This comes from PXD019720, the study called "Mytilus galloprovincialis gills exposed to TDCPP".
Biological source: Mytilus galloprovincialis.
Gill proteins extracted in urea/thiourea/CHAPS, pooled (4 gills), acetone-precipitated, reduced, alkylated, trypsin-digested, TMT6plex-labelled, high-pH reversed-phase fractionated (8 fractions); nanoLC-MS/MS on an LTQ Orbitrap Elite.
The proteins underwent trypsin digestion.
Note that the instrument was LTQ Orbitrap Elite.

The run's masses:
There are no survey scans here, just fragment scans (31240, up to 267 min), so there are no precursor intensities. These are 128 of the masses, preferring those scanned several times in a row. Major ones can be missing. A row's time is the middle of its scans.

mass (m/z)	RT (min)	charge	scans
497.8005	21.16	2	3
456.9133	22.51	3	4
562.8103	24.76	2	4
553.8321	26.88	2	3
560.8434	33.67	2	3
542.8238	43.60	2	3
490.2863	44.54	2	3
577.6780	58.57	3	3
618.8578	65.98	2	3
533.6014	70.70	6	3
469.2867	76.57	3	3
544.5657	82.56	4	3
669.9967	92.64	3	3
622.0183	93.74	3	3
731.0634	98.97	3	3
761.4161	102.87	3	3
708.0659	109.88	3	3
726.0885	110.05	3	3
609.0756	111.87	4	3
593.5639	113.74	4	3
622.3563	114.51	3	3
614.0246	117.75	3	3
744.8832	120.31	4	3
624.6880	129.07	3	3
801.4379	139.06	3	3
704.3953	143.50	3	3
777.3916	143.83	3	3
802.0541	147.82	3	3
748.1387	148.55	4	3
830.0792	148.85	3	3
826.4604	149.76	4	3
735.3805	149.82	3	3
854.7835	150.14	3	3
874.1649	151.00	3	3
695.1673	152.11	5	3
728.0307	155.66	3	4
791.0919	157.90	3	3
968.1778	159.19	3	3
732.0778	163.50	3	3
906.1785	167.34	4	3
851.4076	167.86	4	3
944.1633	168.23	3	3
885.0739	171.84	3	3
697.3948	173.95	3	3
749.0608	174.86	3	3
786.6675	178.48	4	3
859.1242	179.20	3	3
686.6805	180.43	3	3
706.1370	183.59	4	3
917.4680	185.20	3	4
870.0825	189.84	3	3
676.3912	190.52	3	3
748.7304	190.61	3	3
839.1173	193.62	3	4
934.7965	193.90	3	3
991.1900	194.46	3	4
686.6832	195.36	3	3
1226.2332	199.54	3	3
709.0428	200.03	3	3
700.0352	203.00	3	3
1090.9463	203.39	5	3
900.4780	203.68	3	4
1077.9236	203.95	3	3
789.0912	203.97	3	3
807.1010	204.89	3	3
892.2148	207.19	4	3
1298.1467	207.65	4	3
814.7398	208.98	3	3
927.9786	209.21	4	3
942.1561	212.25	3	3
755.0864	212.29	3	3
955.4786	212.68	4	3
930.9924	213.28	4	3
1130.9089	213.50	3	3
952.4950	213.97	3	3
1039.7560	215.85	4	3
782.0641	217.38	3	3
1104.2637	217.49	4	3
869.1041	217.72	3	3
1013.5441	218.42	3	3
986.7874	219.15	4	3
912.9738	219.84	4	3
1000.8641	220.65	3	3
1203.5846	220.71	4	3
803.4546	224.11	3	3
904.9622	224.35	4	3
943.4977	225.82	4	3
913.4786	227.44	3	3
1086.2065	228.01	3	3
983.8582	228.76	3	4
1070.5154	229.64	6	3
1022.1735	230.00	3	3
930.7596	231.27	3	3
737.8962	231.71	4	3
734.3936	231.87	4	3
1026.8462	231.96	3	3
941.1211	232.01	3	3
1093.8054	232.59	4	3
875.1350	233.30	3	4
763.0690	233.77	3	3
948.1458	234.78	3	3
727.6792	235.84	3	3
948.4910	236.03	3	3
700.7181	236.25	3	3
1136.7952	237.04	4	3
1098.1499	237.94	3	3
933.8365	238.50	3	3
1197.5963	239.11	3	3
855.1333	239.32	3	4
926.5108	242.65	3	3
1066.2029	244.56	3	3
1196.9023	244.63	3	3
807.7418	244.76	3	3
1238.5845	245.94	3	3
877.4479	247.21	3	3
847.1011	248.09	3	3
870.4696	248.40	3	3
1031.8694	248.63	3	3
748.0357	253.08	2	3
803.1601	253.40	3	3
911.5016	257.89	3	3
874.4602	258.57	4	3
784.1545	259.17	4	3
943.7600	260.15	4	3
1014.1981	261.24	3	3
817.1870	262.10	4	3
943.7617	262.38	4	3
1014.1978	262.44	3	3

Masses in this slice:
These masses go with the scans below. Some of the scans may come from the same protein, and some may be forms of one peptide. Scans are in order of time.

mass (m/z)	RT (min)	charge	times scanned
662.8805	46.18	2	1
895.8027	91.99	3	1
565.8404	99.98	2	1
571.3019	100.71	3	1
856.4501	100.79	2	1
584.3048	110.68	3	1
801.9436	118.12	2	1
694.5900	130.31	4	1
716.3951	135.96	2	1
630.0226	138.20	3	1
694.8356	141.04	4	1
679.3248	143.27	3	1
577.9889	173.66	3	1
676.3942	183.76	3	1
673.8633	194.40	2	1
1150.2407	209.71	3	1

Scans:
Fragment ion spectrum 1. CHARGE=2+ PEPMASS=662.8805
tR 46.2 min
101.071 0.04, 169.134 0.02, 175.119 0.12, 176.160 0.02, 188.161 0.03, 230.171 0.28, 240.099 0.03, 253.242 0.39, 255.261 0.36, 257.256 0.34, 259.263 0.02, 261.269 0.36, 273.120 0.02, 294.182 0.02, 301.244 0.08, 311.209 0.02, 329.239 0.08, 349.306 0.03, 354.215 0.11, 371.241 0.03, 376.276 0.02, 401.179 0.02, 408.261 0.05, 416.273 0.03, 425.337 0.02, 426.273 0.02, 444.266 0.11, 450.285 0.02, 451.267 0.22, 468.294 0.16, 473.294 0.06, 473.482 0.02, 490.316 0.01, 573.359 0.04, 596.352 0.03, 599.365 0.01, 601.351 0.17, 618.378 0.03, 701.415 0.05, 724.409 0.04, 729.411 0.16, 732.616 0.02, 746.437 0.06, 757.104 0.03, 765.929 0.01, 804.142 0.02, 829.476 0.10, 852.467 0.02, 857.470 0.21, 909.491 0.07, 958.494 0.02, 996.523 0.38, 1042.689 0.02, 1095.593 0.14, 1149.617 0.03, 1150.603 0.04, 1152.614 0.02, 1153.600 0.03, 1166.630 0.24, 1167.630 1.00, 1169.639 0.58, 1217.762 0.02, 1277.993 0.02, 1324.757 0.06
Assignment: [TMT6plex]-VSGQQQPPVR, near certain
Annotation:
175.119  y1 +R
371.241  y3 +PV
468.294  y4 +P
596.352  y5 +Q
724.409  y6 +Q
852.467  y7 +Q
909.491  y8 +G
996.523  y9 +S
329.239  b1 +[TMT6plex]-V
416.273  b2 +S
473.294  b3 +G
601.351  b4 +Q
729.411  b5 +Q
857.470  b6 +Q
354.215  y3-NH3
450.285  y4-H2O
451.267  y4-NH3
301.244  a1
573.359  a4
701.415  a5
829.476  a6
1324.757  precursor
273.120  internal SGQ
294.182  internal PPV
401.179  internal SGQQ
101.071  imm Q
230.171  intact tag

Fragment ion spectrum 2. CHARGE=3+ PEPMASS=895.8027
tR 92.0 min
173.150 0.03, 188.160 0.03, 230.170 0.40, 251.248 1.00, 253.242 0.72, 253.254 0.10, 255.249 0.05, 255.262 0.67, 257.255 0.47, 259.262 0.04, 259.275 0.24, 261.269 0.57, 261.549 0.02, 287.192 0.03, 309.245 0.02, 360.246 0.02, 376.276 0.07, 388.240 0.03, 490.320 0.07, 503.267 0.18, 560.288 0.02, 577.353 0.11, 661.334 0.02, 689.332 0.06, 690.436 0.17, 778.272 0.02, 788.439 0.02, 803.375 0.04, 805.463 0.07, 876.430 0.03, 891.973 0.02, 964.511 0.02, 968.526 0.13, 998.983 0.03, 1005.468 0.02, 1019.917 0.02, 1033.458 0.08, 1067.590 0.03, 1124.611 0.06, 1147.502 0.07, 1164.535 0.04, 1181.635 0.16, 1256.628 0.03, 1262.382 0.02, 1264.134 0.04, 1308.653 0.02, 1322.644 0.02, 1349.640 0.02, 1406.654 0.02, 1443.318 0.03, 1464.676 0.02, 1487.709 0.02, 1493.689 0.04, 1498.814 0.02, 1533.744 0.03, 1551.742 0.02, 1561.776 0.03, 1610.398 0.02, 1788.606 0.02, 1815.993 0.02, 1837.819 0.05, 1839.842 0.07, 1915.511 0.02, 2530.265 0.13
Assignment: [TMT6plex]-GTDGENTENK[TMT6plex]GGVYDISNK[TMT6plex], near certain
Annotation:
376.276  y1 +K[TMT6plex]
490.320  y2 +N
577.353  y3 +S
690.436  y4 +I
805.463  y5 +D
968.526  y6 +Y
1067.590  y7 +V
1124.611  y8 +G
1181.635  y9 +G
287.192  b1 +[TMT6plex]-G
388.240  b2 +T
503.267  b3 +D
560.288  b4 +G
689.332  b5 +E
803.375  b6 +N
1033.458  b8 +TE
1147.502  b9 +N
1561.776  b11 +K[TMT6plex]G
788.439  y5-NH3
360.246  a2
661.334  a5
1005.468  a8
230.170  intact tag

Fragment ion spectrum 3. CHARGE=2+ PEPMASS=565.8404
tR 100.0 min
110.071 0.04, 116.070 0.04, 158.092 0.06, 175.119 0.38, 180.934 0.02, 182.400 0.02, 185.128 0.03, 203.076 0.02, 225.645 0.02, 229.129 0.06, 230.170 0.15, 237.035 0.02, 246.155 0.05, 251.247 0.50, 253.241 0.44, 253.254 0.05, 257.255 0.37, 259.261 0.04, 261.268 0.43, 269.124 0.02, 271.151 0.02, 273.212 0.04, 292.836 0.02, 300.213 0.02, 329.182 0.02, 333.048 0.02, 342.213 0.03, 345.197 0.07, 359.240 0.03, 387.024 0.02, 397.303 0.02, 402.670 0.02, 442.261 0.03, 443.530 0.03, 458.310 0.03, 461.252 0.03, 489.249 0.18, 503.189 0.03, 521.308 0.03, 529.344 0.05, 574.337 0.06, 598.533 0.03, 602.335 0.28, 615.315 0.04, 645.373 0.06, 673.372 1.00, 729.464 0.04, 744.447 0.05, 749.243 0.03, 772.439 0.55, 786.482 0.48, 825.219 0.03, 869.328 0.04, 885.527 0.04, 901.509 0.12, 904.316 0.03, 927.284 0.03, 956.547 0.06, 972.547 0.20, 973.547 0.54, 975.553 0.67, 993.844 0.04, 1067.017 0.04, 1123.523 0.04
Assignment: [TMT6plex]-DGSLAVLAR, near certain
Annotation:
175.119  y1 +R
246.155  y2 +A
359.240  y3 +L
458.310  y4 +V
529.344  y5 +A
729.464  y7 +SL
786.482  y8 +G
345.197  b1 +[TMT6plex]-D
489.249  b3 +GS
602.335  b4 +L
673.372  b5 +A
772.439  b6 +V
885.527  b7 +L
158.092  y1-NH3
229.129  y2-NH3
342.213  y3-NH3
461.252  a3
574.337  a4
645.373  a5
744.447  a6
185.128  internal LA
329.182  internal GSLA
230.170  intact tag

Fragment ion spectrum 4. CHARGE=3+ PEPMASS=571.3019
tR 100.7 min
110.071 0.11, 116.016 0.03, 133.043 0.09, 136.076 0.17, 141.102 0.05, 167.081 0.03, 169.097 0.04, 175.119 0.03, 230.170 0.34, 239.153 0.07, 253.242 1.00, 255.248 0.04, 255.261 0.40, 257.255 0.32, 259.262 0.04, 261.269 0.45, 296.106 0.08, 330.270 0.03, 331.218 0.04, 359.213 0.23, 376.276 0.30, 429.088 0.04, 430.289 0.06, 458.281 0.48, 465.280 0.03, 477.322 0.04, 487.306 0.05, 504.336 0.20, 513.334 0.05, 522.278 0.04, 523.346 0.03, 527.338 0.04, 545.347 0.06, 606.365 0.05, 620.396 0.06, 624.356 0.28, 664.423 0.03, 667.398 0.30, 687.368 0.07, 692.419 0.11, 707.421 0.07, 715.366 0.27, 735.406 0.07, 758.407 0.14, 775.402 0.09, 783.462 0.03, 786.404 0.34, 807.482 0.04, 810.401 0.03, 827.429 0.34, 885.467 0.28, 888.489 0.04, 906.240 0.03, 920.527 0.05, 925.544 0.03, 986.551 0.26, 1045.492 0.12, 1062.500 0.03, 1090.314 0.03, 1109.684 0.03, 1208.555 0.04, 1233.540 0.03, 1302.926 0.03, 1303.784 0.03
Assignment: [TMT6plex]-EVPC[Carbamidomethyl]AVC[Carbamidomethyl]YQK[TMT6plex], near certain
Annotation:
376.276  y1 +K[TMT6plex]
504.336  y2 +Q
667.398  y3 +Y
827.429  y4 +C[Carbamidomethyl]
359.213  b1 +[TMT6plex]-E
458.281  b2 +V
715.366  b4 +PC[Carbamidomethyl]
786.404  b5 +A
885.467  b6 +V
1045.492  b7 +C[Carbamidomethyl]
1208.555  b8 +Y
487.306  y2-NH3
810.401  y4-NH3
331.218  a1
430.289  a2
527.338  a3
687.368  a4
758.407  a5
133.043  imm C(cam)
136.076  imm Y
230.170  intact tag

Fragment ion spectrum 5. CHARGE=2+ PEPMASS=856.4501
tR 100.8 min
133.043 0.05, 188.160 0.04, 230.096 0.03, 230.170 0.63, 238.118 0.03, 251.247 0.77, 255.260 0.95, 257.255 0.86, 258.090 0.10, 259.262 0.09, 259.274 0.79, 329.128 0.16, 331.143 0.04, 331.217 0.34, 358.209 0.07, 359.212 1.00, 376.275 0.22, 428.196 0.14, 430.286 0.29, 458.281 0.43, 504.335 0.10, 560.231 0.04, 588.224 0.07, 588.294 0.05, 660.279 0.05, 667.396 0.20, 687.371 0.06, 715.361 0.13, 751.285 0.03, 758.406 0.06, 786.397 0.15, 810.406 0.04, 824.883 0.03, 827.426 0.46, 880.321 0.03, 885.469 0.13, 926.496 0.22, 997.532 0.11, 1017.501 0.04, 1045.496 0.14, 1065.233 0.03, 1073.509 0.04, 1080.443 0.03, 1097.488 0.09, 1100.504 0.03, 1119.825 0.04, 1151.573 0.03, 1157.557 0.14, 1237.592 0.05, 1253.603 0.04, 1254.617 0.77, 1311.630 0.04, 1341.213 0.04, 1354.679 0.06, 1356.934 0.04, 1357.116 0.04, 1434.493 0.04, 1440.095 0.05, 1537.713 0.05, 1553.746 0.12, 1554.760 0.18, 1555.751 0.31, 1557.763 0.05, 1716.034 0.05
The same neutral mass as scan 4, at another charge and at about the same time. Recurring here: that scan's b4, b5, b6, b7, y1, y2, y3 and y4.
Assignment: [TMT6plex]-EVPC[Carbamidomethyl]AVC[Carbamidomethyl]YQK[TMT6plex], near certain
Annotation:
376.275  y1 +K[TMT6plex]
504.335  y2 +Q
667.396  y3 +Y
827.426  y4 +C[Carbamidomethyl]
926.496  y5 +V
997.532  y6 +A
1157.557  y7 +C[Carbamidomethyl]
1254.617  y8 +P
359.212  b1 +[TMT6plex]-E
458.281  b2 +V
715.361  b4 +PC[Carbamidomethyl]
786.397  b5 +A
885.469  b6 +V
1045.496  b7 +C[Carbamidomethyl]
810.406  y4-NH3
1237.592  y8-NH3
331.217  a1
430.286  a2
687.371  a4
758.406  a5
1017.501  a7
230.096  internal PC[Carbamidomethyl]-CO
258.090  internal PC[Carbamidomethyl]
329.128  internal PC[Carbamidomethyl]A
331.143  internal C[Carbamidomethyl]AV
428.196  internal VPC[Carbamidomethyl]A
588.224  internal PC[Carbamidomethyl]AVC[Carbamidomethyl]
751.285  internal PC[Carbamidomethyl]AVC[Carbamidomethyl]Y
133.043  imm C(cam)
230.170  intact tag

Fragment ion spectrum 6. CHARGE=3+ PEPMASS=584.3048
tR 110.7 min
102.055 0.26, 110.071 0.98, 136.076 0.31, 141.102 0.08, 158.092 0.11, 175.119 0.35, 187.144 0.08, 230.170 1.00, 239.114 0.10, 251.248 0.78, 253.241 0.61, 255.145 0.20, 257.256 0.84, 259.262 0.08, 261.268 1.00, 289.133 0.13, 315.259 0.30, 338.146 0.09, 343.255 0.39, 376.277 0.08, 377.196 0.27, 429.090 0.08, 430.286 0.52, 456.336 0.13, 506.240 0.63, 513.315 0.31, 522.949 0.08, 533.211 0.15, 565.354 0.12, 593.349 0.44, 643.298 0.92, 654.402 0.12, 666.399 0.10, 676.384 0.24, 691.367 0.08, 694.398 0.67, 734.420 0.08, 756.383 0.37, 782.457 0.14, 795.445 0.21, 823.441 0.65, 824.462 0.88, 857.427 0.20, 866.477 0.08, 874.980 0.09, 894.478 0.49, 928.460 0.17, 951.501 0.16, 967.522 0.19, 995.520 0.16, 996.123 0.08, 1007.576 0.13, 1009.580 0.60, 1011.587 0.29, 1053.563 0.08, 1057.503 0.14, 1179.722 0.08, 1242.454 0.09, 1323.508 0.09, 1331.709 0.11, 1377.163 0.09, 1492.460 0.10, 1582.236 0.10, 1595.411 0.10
Assignment: [TMT6plex]-LSYTEATLHEAMR, near certain
Annotation:
175.119  y1 +R
377.196  y3 +AM
506.240  y4 +E
643.298  y5 +H
756.383  y6 +L
857.427  y7 +T
928.460  y8 +A
1057.503  y9 +E
343.255  b1 +[TMT6plex]-L
430.286  b2 +S
593.349  b3 +Y
694.398  b4 +T
823.441  b5 +E
894.478  b6 +A
995.520  b7 +T
158.092  y1-NH3
289.133  y2-NH3
676.384  b4-H2O
315.259  a1
565.354  a3
666.399  a4
795.445  a5
866.477  a6
338.146  internal HEA
102.055  imm E
110.071  imm H
136.076  imm Y
230.170  intact tag

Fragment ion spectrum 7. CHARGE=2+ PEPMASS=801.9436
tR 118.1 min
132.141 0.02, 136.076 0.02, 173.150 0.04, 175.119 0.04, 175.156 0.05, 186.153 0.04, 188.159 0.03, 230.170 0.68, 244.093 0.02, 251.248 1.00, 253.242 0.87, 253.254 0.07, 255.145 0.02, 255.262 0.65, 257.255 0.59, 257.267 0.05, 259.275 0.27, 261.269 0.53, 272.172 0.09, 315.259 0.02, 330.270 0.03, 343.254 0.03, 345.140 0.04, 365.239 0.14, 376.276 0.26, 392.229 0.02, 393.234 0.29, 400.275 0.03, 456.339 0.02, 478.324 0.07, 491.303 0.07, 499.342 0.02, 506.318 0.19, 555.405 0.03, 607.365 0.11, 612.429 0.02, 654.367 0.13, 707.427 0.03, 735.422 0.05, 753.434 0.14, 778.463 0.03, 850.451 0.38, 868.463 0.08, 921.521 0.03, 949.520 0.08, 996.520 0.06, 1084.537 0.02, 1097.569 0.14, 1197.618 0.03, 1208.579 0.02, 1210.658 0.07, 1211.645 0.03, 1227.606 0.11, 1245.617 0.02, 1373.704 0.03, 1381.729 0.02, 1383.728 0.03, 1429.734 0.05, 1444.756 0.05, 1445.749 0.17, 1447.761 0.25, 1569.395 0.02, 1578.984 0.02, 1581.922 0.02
Assignment: [TMT6plex]-YLTQDVYDK[TMT6plex], near certain
Annotation:
376.276  y1 +K[TMT6plex]
491.303  y2 +D
654.367  y3 +Y
753.434  y4 +V
868.463  y5 +D
996.520  y6 +Q
1097.569  y7 +T
1210.658  y8 +L
393.234  b1 +[TMT6plex]-Y
506.318  b2 +L
607.365  b3 +T
735.422  b4 +Q
850.451  b5 +D
949.520  b6 +V
1227.606  b8 +YD
365.239  a1
478.324  a2
707.427  a4
921.521  a6
345.140  internal TQD
136.076  imm Y
230.170  intact tag

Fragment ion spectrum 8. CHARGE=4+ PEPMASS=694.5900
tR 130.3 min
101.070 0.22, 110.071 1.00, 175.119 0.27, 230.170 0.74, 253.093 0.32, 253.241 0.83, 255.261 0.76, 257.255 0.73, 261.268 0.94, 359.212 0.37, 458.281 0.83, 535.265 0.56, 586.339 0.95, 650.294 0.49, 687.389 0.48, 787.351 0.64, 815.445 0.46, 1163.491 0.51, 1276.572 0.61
Assignment: [TMT6plex]-EVQTQLTADHFLFNDHDSC[Carbamidomethyl]LR, near certain
Annotation:
175.119  y1 +R
535.265  y4 +SC[Carbamidomethyl]L
650.294  y5 +D
787.351  y6 +H
1163.491  y9 +FND
1276.572  y10 +L
359.212  b1 +[TMT6plex]-E
458.281  b2 +V
586.339  b3 +Q
687.389  b4 +T
815.445  b5 +Q
253.093  internal DH
101.070  imm Q
110.071  imm H
230.170  intact tag

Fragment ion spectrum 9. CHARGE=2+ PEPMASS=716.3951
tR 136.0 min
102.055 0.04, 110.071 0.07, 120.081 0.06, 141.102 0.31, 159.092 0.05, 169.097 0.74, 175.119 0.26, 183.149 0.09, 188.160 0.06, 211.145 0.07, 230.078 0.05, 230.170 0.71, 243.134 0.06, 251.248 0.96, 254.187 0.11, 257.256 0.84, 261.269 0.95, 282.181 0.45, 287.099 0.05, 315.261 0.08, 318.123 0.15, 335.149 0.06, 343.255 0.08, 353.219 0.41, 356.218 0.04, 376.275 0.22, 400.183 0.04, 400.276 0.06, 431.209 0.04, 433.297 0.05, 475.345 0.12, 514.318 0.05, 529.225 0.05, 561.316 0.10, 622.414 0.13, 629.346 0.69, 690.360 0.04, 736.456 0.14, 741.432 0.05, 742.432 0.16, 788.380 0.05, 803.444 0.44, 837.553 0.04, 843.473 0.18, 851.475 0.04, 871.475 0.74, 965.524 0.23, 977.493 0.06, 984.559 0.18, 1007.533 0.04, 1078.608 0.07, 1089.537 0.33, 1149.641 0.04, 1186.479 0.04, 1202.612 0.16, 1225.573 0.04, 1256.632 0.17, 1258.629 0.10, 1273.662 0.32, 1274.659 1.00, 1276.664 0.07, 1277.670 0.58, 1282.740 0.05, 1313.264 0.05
Assignment: [TMT6plex]-LGNDIELIC[Carbamidomethyl]R, near certain
Annotation:
175.119  y1 +R
335.149  y2 +C[Carbamidomethyl]
561.316  y4 +LI
690.360  y5 +E
803.444  y6 +I
1089.537  y9 +GND
343.255  b1 +[TMT6plex]-L
400.276  b2 +G
514.318  b3 +N
629.346  b4 +D
742.432  b5 +I
871.475  b6 +E
984.559  b7 +L
318.123  y2-NH3
431.209  y3-NH3
315.261  a1
843.473  a6
287.099  internal GND
356.218  internal IEL
400.183  internal GNDI
102.055  imm E
230.170  intact tag

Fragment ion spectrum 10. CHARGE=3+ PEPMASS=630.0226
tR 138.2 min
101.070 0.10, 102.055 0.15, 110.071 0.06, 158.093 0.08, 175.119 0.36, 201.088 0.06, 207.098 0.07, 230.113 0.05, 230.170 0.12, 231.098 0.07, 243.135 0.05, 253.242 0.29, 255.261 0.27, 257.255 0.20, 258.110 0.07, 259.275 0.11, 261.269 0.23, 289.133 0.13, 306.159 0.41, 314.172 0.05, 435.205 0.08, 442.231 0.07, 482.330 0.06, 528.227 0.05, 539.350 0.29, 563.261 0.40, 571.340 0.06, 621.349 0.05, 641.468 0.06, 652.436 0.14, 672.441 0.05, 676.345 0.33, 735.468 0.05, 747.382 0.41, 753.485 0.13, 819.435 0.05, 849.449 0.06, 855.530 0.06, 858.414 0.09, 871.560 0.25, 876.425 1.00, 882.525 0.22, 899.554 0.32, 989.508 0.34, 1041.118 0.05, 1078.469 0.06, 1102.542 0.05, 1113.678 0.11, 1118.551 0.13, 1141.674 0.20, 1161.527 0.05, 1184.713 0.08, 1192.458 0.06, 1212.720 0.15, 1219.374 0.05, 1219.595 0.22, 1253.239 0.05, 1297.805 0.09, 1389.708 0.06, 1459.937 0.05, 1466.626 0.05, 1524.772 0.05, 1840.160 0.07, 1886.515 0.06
Assignment: [TMT6plex]-RLGLTEIEAIQEMR, near certain
Annotation:
175.119  y1 +R
306.159  y2 +M
435.205  y3 +E
563.261  y4 +Q
676.345  y5 +I
747.382  y6 +A
876.425  y7 +E
989.508  y8 +I
1118.551  y9 +E
1219.595  y10 +T
1389.708  y12 +GL
899.554  b6
1141.674  b8 +IE
571.340  b8²⁺
1212.720  b9 +A
158.093  y1-NH3
289.133  y2-NH3
858.414  y7-H2O
482.330  b2-NH3
539.350  b3-NH3
652.436  b4-NH3
753.485  b5-NH3
882.525  b6-NH3
871.560  a6
1113.678  a8
1184.713  a9
201.088  internal EA
230.113  internal QE-CO
231.098  internal TE
243.135  internal EI
258.110  internal QE
314.172  internal IEA
442.231  internal EAIQ
101.070  imm Q
102.055  imm E
230.170  intact tag

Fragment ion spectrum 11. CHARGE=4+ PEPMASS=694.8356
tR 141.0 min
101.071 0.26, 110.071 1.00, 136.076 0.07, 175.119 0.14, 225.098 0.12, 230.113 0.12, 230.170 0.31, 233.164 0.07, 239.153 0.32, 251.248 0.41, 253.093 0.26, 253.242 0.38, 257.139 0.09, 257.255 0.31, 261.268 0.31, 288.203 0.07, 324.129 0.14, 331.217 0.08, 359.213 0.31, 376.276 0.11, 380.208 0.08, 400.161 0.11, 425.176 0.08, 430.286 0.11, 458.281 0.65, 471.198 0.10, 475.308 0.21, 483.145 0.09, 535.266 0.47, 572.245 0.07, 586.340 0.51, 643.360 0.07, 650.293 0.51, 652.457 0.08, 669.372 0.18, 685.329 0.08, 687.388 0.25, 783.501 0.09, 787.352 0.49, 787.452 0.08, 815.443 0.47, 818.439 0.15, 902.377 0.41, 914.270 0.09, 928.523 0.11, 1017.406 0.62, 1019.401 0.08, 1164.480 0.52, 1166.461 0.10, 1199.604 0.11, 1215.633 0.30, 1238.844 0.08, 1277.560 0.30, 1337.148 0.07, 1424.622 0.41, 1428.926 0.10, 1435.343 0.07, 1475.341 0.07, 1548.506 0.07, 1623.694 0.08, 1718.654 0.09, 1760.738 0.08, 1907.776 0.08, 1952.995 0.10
Relative to scan 8, the neutral mass is about 0.98 Da heavier. Shared peaks include that scan's b2, b3, b4, b5, y1, y4, y5 and y6. Shifted by that mass: that scan's y9 to 1164.480, y10 to 1277.560.
Assignment: [TMT6plex]-EVQTQLTADHFLFN[Deamidated]DHDSC[Carbamidomethyl]LR, near certain
Annotation:
175.119  y1 +R
288.203  y2 +L
535.266  y4 +SC[Carbamidomethyl]
650.293  y5 +D
787.352  y6 +H
902.377  y7 +D
1017.406  y8 +N[Deamidated]
1164.480  y9 +F
1277.560  y10 +L
1424.622  y11 +F
359.213  b1 +[TMT6plex]-E
458.281  b2 +V
586.340  b3 +Q
687.388  b4 +T
815.443  b5 +Q
928.523  b6 +L
1215.633  b9 +TAD
669.372  b4-H2O
331.217  a1
430.286  a2
787.452  a5
225.098  internal DH-CO
230.113  internal QT
253.093  internal DH
324.129  internal ADH
400.161  internal DHF
425.176  internal TADH
471.198  internal ADHF
483.145  internal N[Deamidated]DHD
101.071  imm Q
110.071  imm H
230.170  intact tag

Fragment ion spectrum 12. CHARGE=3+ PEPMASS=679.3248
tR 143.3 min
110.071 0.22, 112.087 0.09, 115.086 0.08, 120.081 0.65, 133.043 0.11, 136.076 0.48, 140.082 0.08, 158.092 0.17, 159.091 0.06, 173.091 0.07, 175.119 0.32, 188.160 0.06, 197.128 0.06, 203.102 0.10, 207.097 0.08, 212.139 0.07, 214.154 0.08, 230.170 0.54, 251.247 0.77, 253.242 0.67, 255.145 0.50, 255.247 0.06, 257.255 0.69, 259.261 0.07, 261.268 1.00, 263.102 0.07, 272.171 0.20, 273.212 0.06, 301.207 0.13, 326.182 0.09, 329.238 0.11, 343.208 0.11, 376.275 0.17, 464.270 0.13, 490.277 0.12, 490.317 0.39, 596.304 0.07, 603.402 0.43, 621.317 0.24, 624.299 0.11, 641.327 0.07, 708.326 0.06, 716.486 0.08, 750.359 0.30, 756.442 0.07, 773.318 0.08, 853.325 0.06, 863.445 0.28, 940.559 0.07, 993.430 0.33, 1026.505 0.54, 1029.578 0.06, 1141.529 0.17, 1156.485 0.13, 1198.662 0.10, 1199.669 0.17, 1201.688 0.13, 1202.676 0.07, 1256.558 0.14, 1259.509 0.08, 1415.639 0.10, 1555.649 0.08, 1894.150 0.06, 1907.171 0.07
Assignment: [TMT6plex]-AYC[Carbamidomethyl]RDDYLEMFAPR, near certain
Annotation:
175.119  y1 +R
272.171  y2 +P
343.208  y3 +A
490.277  y4 +F
621.317  y5 +M
750.359  y6 +E
863.445  y7 +L
1026.505  y8 +Y
1141.529  y9 +D
1256.558  y10 +D
301.207  b1 +[TMT6plex]-A
464.270  b2 +Y
624.299  b3 +C[Carbamidomethyl]
1415.639  b9
708.326  b9²⁺
158.092  y1-NH3
255.145  y2-NH3
326.182  y3-NH3
993.430  b6-NH3
1156.485  b7-NH3
273.212  a1
596.304  a3
112.087  imm R-NH3
120.081  imm F
133.043  imm C(cam)
136.076  imm Y
230.170  intact tag

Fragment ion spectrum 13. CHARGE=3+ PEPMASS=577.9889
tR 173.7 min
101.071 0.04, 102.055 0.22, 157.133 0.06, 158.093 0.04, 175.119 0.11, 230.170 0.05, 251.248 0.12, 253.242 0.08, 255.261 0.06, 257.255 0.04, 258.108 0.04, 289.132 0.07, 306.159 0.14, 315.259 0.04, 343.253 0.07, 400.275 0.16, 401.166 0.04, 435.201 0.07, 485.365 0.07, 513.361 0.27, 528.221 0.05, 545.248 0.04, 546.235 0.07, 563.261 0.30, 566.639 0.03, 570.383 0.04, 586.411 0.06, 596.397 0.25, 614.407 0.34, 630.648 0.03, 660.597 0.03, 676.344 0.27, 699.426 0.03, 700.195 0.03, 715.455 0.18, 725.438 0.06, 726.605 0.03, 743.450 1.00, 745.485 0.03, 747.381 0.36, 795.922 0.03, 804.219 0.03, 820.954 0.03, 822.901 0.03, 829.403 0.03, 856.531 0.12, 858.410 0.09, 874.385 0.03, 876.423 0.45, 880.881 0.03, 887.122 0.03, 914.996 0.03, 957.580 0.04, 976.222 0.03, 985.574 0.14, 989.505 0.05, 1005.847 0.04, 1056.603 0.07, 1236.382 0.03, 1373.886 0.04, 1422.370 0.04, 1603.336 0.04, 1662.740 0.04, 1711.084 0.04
Compared with scan 10, the neutral mass is about 156.10 Da lighter. Shared peaks include that scan's y1, y2, y3, y4, y5, y6, y7 and y8. Shifted by that mass: that scan's b6 to 743.450 (b5 here), b8 to 985.574 (b7 here), b9 to 1056.603 (b8 here).
Assignment: [TMT6plex]-LGLTEIEAIQEMR, near certain
Annotation:
175.119  y1 +R
306.159  y2 +M
435.201  y3 +E
563.261  y4 +Q
676.344  y5 +I
747.381  y6 +A
876.423  y7 +E
989.505  y8 +I
343.253  b1 +[TMT6plex]-L
400.275  b2 +G
513.361  b3 +L
614.407  b4 +T
743.450  b5 +E
856.531  b6 +I
985.574  b7 +E
1056.603  b8 +A
158.093  y1-NH3
289.132  y2-NH3
545.248  y4-H2O
546.235  y4-NH3
858.410  y7-H2O
596.397  b4-H2O
725.438  b5-H2O
315.259  a1
485.365  a3
586.411  a4
715.455  a5
957.580  a7
258.108  internal QE
101.071  imm Q
102.055  imm E
230.170  intact tag

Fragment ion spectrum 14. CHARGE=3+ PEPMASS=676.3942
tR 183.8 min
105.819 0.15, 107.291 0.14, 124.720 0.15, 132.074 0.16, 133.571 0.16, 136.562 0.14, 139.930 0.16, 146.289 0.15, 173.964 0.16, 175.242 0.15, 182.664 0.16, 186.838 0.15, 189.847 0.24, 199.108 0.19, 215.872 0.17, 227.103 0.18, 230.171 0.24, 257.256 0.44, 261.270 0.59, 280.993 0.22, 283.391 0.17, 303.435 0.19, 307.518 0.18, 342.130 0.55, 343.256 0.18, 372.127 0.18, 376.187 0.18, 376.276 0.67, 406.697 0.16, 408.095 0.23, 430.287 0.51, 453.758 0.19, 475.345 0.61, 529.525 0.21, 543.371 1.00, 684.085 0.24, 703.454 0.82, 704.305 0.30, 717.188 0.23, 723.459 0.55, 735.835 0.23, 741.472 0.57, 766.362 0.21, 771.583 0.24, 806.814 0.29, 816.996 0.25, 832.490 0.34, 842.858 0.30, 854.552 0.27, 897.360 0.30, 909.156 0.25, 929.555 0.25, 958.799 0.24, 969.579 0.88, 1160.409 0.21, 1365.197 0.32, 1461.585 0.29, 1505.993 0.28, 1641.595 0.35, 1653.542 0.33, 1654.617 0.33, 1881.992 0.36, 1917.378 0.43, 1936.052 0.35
Assignment: [TMT6plex]-LSLPTLDEPEDLVK[TMT6plex], near certain
Annotation:
376.276  y1 +K[TMT6plex]
475.345  y2 +V
703.454  y4 +DL
832.490  y5 +E
929.555  y6 +P
343.256  b1 +[TMT6plex]-L
430.287  b2 +S
543.371  b3 +L
741.472  b5 +PT
854.552  b6 +L
969.579  b7 +D
723.459  b5-H2O
342.130  internal DEP
230.171  intact tag

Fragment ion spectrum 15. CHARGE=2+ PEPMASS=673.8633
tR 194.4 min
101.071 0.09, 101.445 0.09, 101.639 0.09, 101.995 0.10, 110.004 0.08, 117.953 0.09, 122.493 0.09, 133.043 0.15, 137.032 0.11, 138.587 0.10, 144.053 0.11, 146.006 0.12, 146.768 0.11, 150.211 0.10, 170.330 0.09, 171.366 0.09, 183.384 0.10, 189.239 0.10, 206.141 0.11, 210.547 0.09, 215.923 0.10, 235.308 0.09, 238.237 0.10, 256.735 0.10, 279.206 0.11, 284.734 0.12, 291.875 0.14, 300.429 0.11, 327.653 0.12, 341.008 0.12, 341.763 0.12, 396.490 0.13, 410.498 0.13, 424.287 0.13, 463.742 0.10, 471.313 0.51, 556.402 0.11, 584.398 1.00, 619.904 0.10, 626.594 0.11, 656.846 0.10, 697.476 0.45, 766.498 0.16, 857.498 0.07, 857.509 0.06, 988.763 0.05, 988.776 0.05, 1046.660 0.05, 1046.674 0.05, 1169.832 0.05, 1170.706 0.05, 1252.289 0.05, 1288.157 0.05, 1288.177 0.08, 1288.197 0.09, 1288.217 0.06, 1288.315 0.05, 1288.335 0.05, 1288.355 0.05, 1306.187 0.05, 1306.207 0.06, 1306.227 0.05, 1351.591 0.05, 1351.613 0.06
Assignment: [TMT6plex]-GLALLC[Carbamidomethyl]QLDD, very likely
Annotation:
471.313  b3 +[TMT6plex]-GLA
584.398  b4 +L
697.476  b5 +L
857.509  b6 +C[Carbamidomethyl]
556.402  a4
101.071  imm Q
133.043  imm C(cam)

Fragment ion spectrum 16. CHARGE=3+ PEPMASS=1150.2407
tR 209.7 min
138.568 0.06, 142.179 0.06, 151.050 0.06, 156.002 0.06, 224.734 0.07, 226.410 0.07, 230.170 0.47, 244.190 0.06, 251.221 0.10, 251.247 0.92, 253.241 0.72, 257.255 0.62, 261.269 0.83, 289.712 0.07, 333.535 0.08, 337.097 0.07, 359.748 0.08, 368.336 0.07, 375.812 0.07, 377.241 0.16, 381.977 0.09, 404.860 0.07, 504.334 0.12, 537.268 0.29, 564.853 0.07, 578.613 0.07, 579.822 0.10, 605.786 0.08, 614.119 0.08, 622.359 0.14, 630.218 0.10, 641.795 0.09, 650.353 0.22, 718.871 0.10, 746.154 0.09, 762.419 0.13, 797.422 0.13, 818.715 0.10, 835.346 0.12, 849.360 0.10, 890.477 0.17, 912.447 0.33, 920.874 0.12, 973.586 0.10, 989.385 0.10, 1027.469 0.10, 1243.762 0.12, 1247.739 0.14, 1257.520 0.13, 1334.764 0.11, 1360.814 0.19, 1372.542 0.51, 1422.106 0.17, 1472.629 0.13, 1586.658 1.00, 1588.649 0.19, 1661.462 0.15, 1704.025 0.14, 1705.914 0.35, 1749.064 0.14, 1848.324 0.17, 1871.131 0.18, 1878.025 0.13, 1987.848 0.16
Assignment: [TMT6plex]-FC[Carbamidomethyl]LFDDDDDVDPYEILK[TMT6plex]QEEQK[TMT6plex], near certain
Annotation:
504.334  y2 +QK[TMT6plex]
762.419  y4 +EE
890.477  y5 +Q
1247.739  y6 +K[TMT6plex]
1360.814  y7 +L
377.241  b1 +[TMT6plex]-F
537.268  b2 +C[Carbamidomethyl]
650.353  b3 +L
797.422  b4 +F
912.447  b5 +D
1027.469  b6 +D
1257.520  b8 +DD
1372.542  b9 +D
1586.658  b11 +VD
622.359  a3
973.586  internal PYEILK[TMT6plex]
230.170  intact tag

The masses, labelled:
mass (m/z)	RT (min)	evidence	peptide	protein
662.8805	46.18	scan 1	[TMT6plex]-VSGQQQPPVR	LIM zinc-binding domain-containing protein (A0A8B6FBW2)
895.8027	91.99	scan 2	[TMT6plex]-GTDGENTENK[TMT6plex]GGVYDISNK[TMT6plex]	Creatine kinase (A0A8B6CKS3)
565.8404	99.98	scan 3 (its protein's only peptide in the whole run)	[TMT6plex]-DGSLAVLAR	Death domain-containing protein (A0A8B6EY39) (rests on one peptide)
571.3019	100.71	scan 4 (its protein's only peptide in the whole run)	[TMT6plex]-EVPC[Carbamidomethyl]AVC[Carbamidomethyl]YQK[TMT6plex]	a variant or close relative of Short-chain collagen C4-like (A0A8B6GWI9) (rests on one peptide)
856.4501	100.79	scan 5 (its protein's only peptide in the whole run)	[TMT6plex]-EVPC[Carbamidomethyl]AVC[Carbamidomethyl]YQK[TMT6plex]	a variant or close relative of Short-chain collagen C4-like (A0A8B6GWI9) (rests on one peptide)
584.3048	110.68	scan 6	[TMT6plex]-LSYTEATLHEAMR	Steroid 21-hydroxylase (A0A8B6CKP9)
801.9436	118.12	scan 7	[TMT6plex]-YLTQDVYDK[TMT6plex]	Creatine kinase (A0A8B6CKS3)
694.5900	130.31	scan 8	[TMT6plex]-EVQTQLTADHFLFNDHDSC[Carbamidomethyl]LR	Creatine kinase (A0A8B6CKS3)
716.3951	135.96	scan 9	[TMT6plex]-LGNDIELIC[Carbamidomethyl]R	Eukaryotic translation initiation factor 3 subunit D (A0A8B6EC57)
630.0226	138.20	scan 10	[TMT6plex]-RLGLTEIEAIQEMR	Creatine kinase (A0A8B6CKS3)
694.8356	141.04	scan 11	[TMT6plex]-EVQTQLTADHFLFN[Deamidated]DHDSC[Carbamidomethyl]LR	Creatine kinase (A0A8B6CKS3)
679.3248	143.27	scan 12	[TMT6plex]-AYC[Carbamidomethyl]RDDYLEMFAPR	LIM zinc-binding domain-containing protein (A0A8B6FBW2)
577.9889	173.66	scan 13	[TMT6plex]-LGLTEIEAIQEMR	Creatine kinase (A0A8B6CKS3)
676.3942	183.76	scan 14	[TMT6plex]-LSLPTLDEPEDLVK[TMT6plex]	Eukaryotic translation initiation factor 3 subunit D (A0A8B6EC57)
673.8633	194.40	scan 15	[TMT6plex]-GLALLC[Carbamidomethyl]QLDD	Dynein axonemal heavy chain 7 (A0A8B6FCI2)
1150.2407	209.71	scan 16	[TMT6plex]-FC[Carbamidomethyl]LFDDDDDVDPYEILK[TMT6plex]QEEQK[TMT6plex]	Plasminogen activator inhibitor 1 RNA-binding protein (A0A8B6ER32)

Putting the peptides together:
- Scans 1 and 12: 2 peptides of LIM zinc-binding domain-containing protein (MGAL_10B092248A, A0A8B6FBW2). These scans cover residues 247-256 and 425-438 of its 554 residues.
- Scans 2, 7, 8, 10, 11 and 13: 5 peptides of Creatine kinase (MGAL_10B074657, A0A8B6CKS3). These scans cover residues 23-31, 169-189, 535-553 and 555-568 of its 593 residues.
- Scans 9 and 14: 2 peptides of Eukaryotic translation initiation factor 3 subunit D (MGAL_10B036759, A0A8B6EC57). These scans cover residues 185-198 and 366-375 of its 573 residues.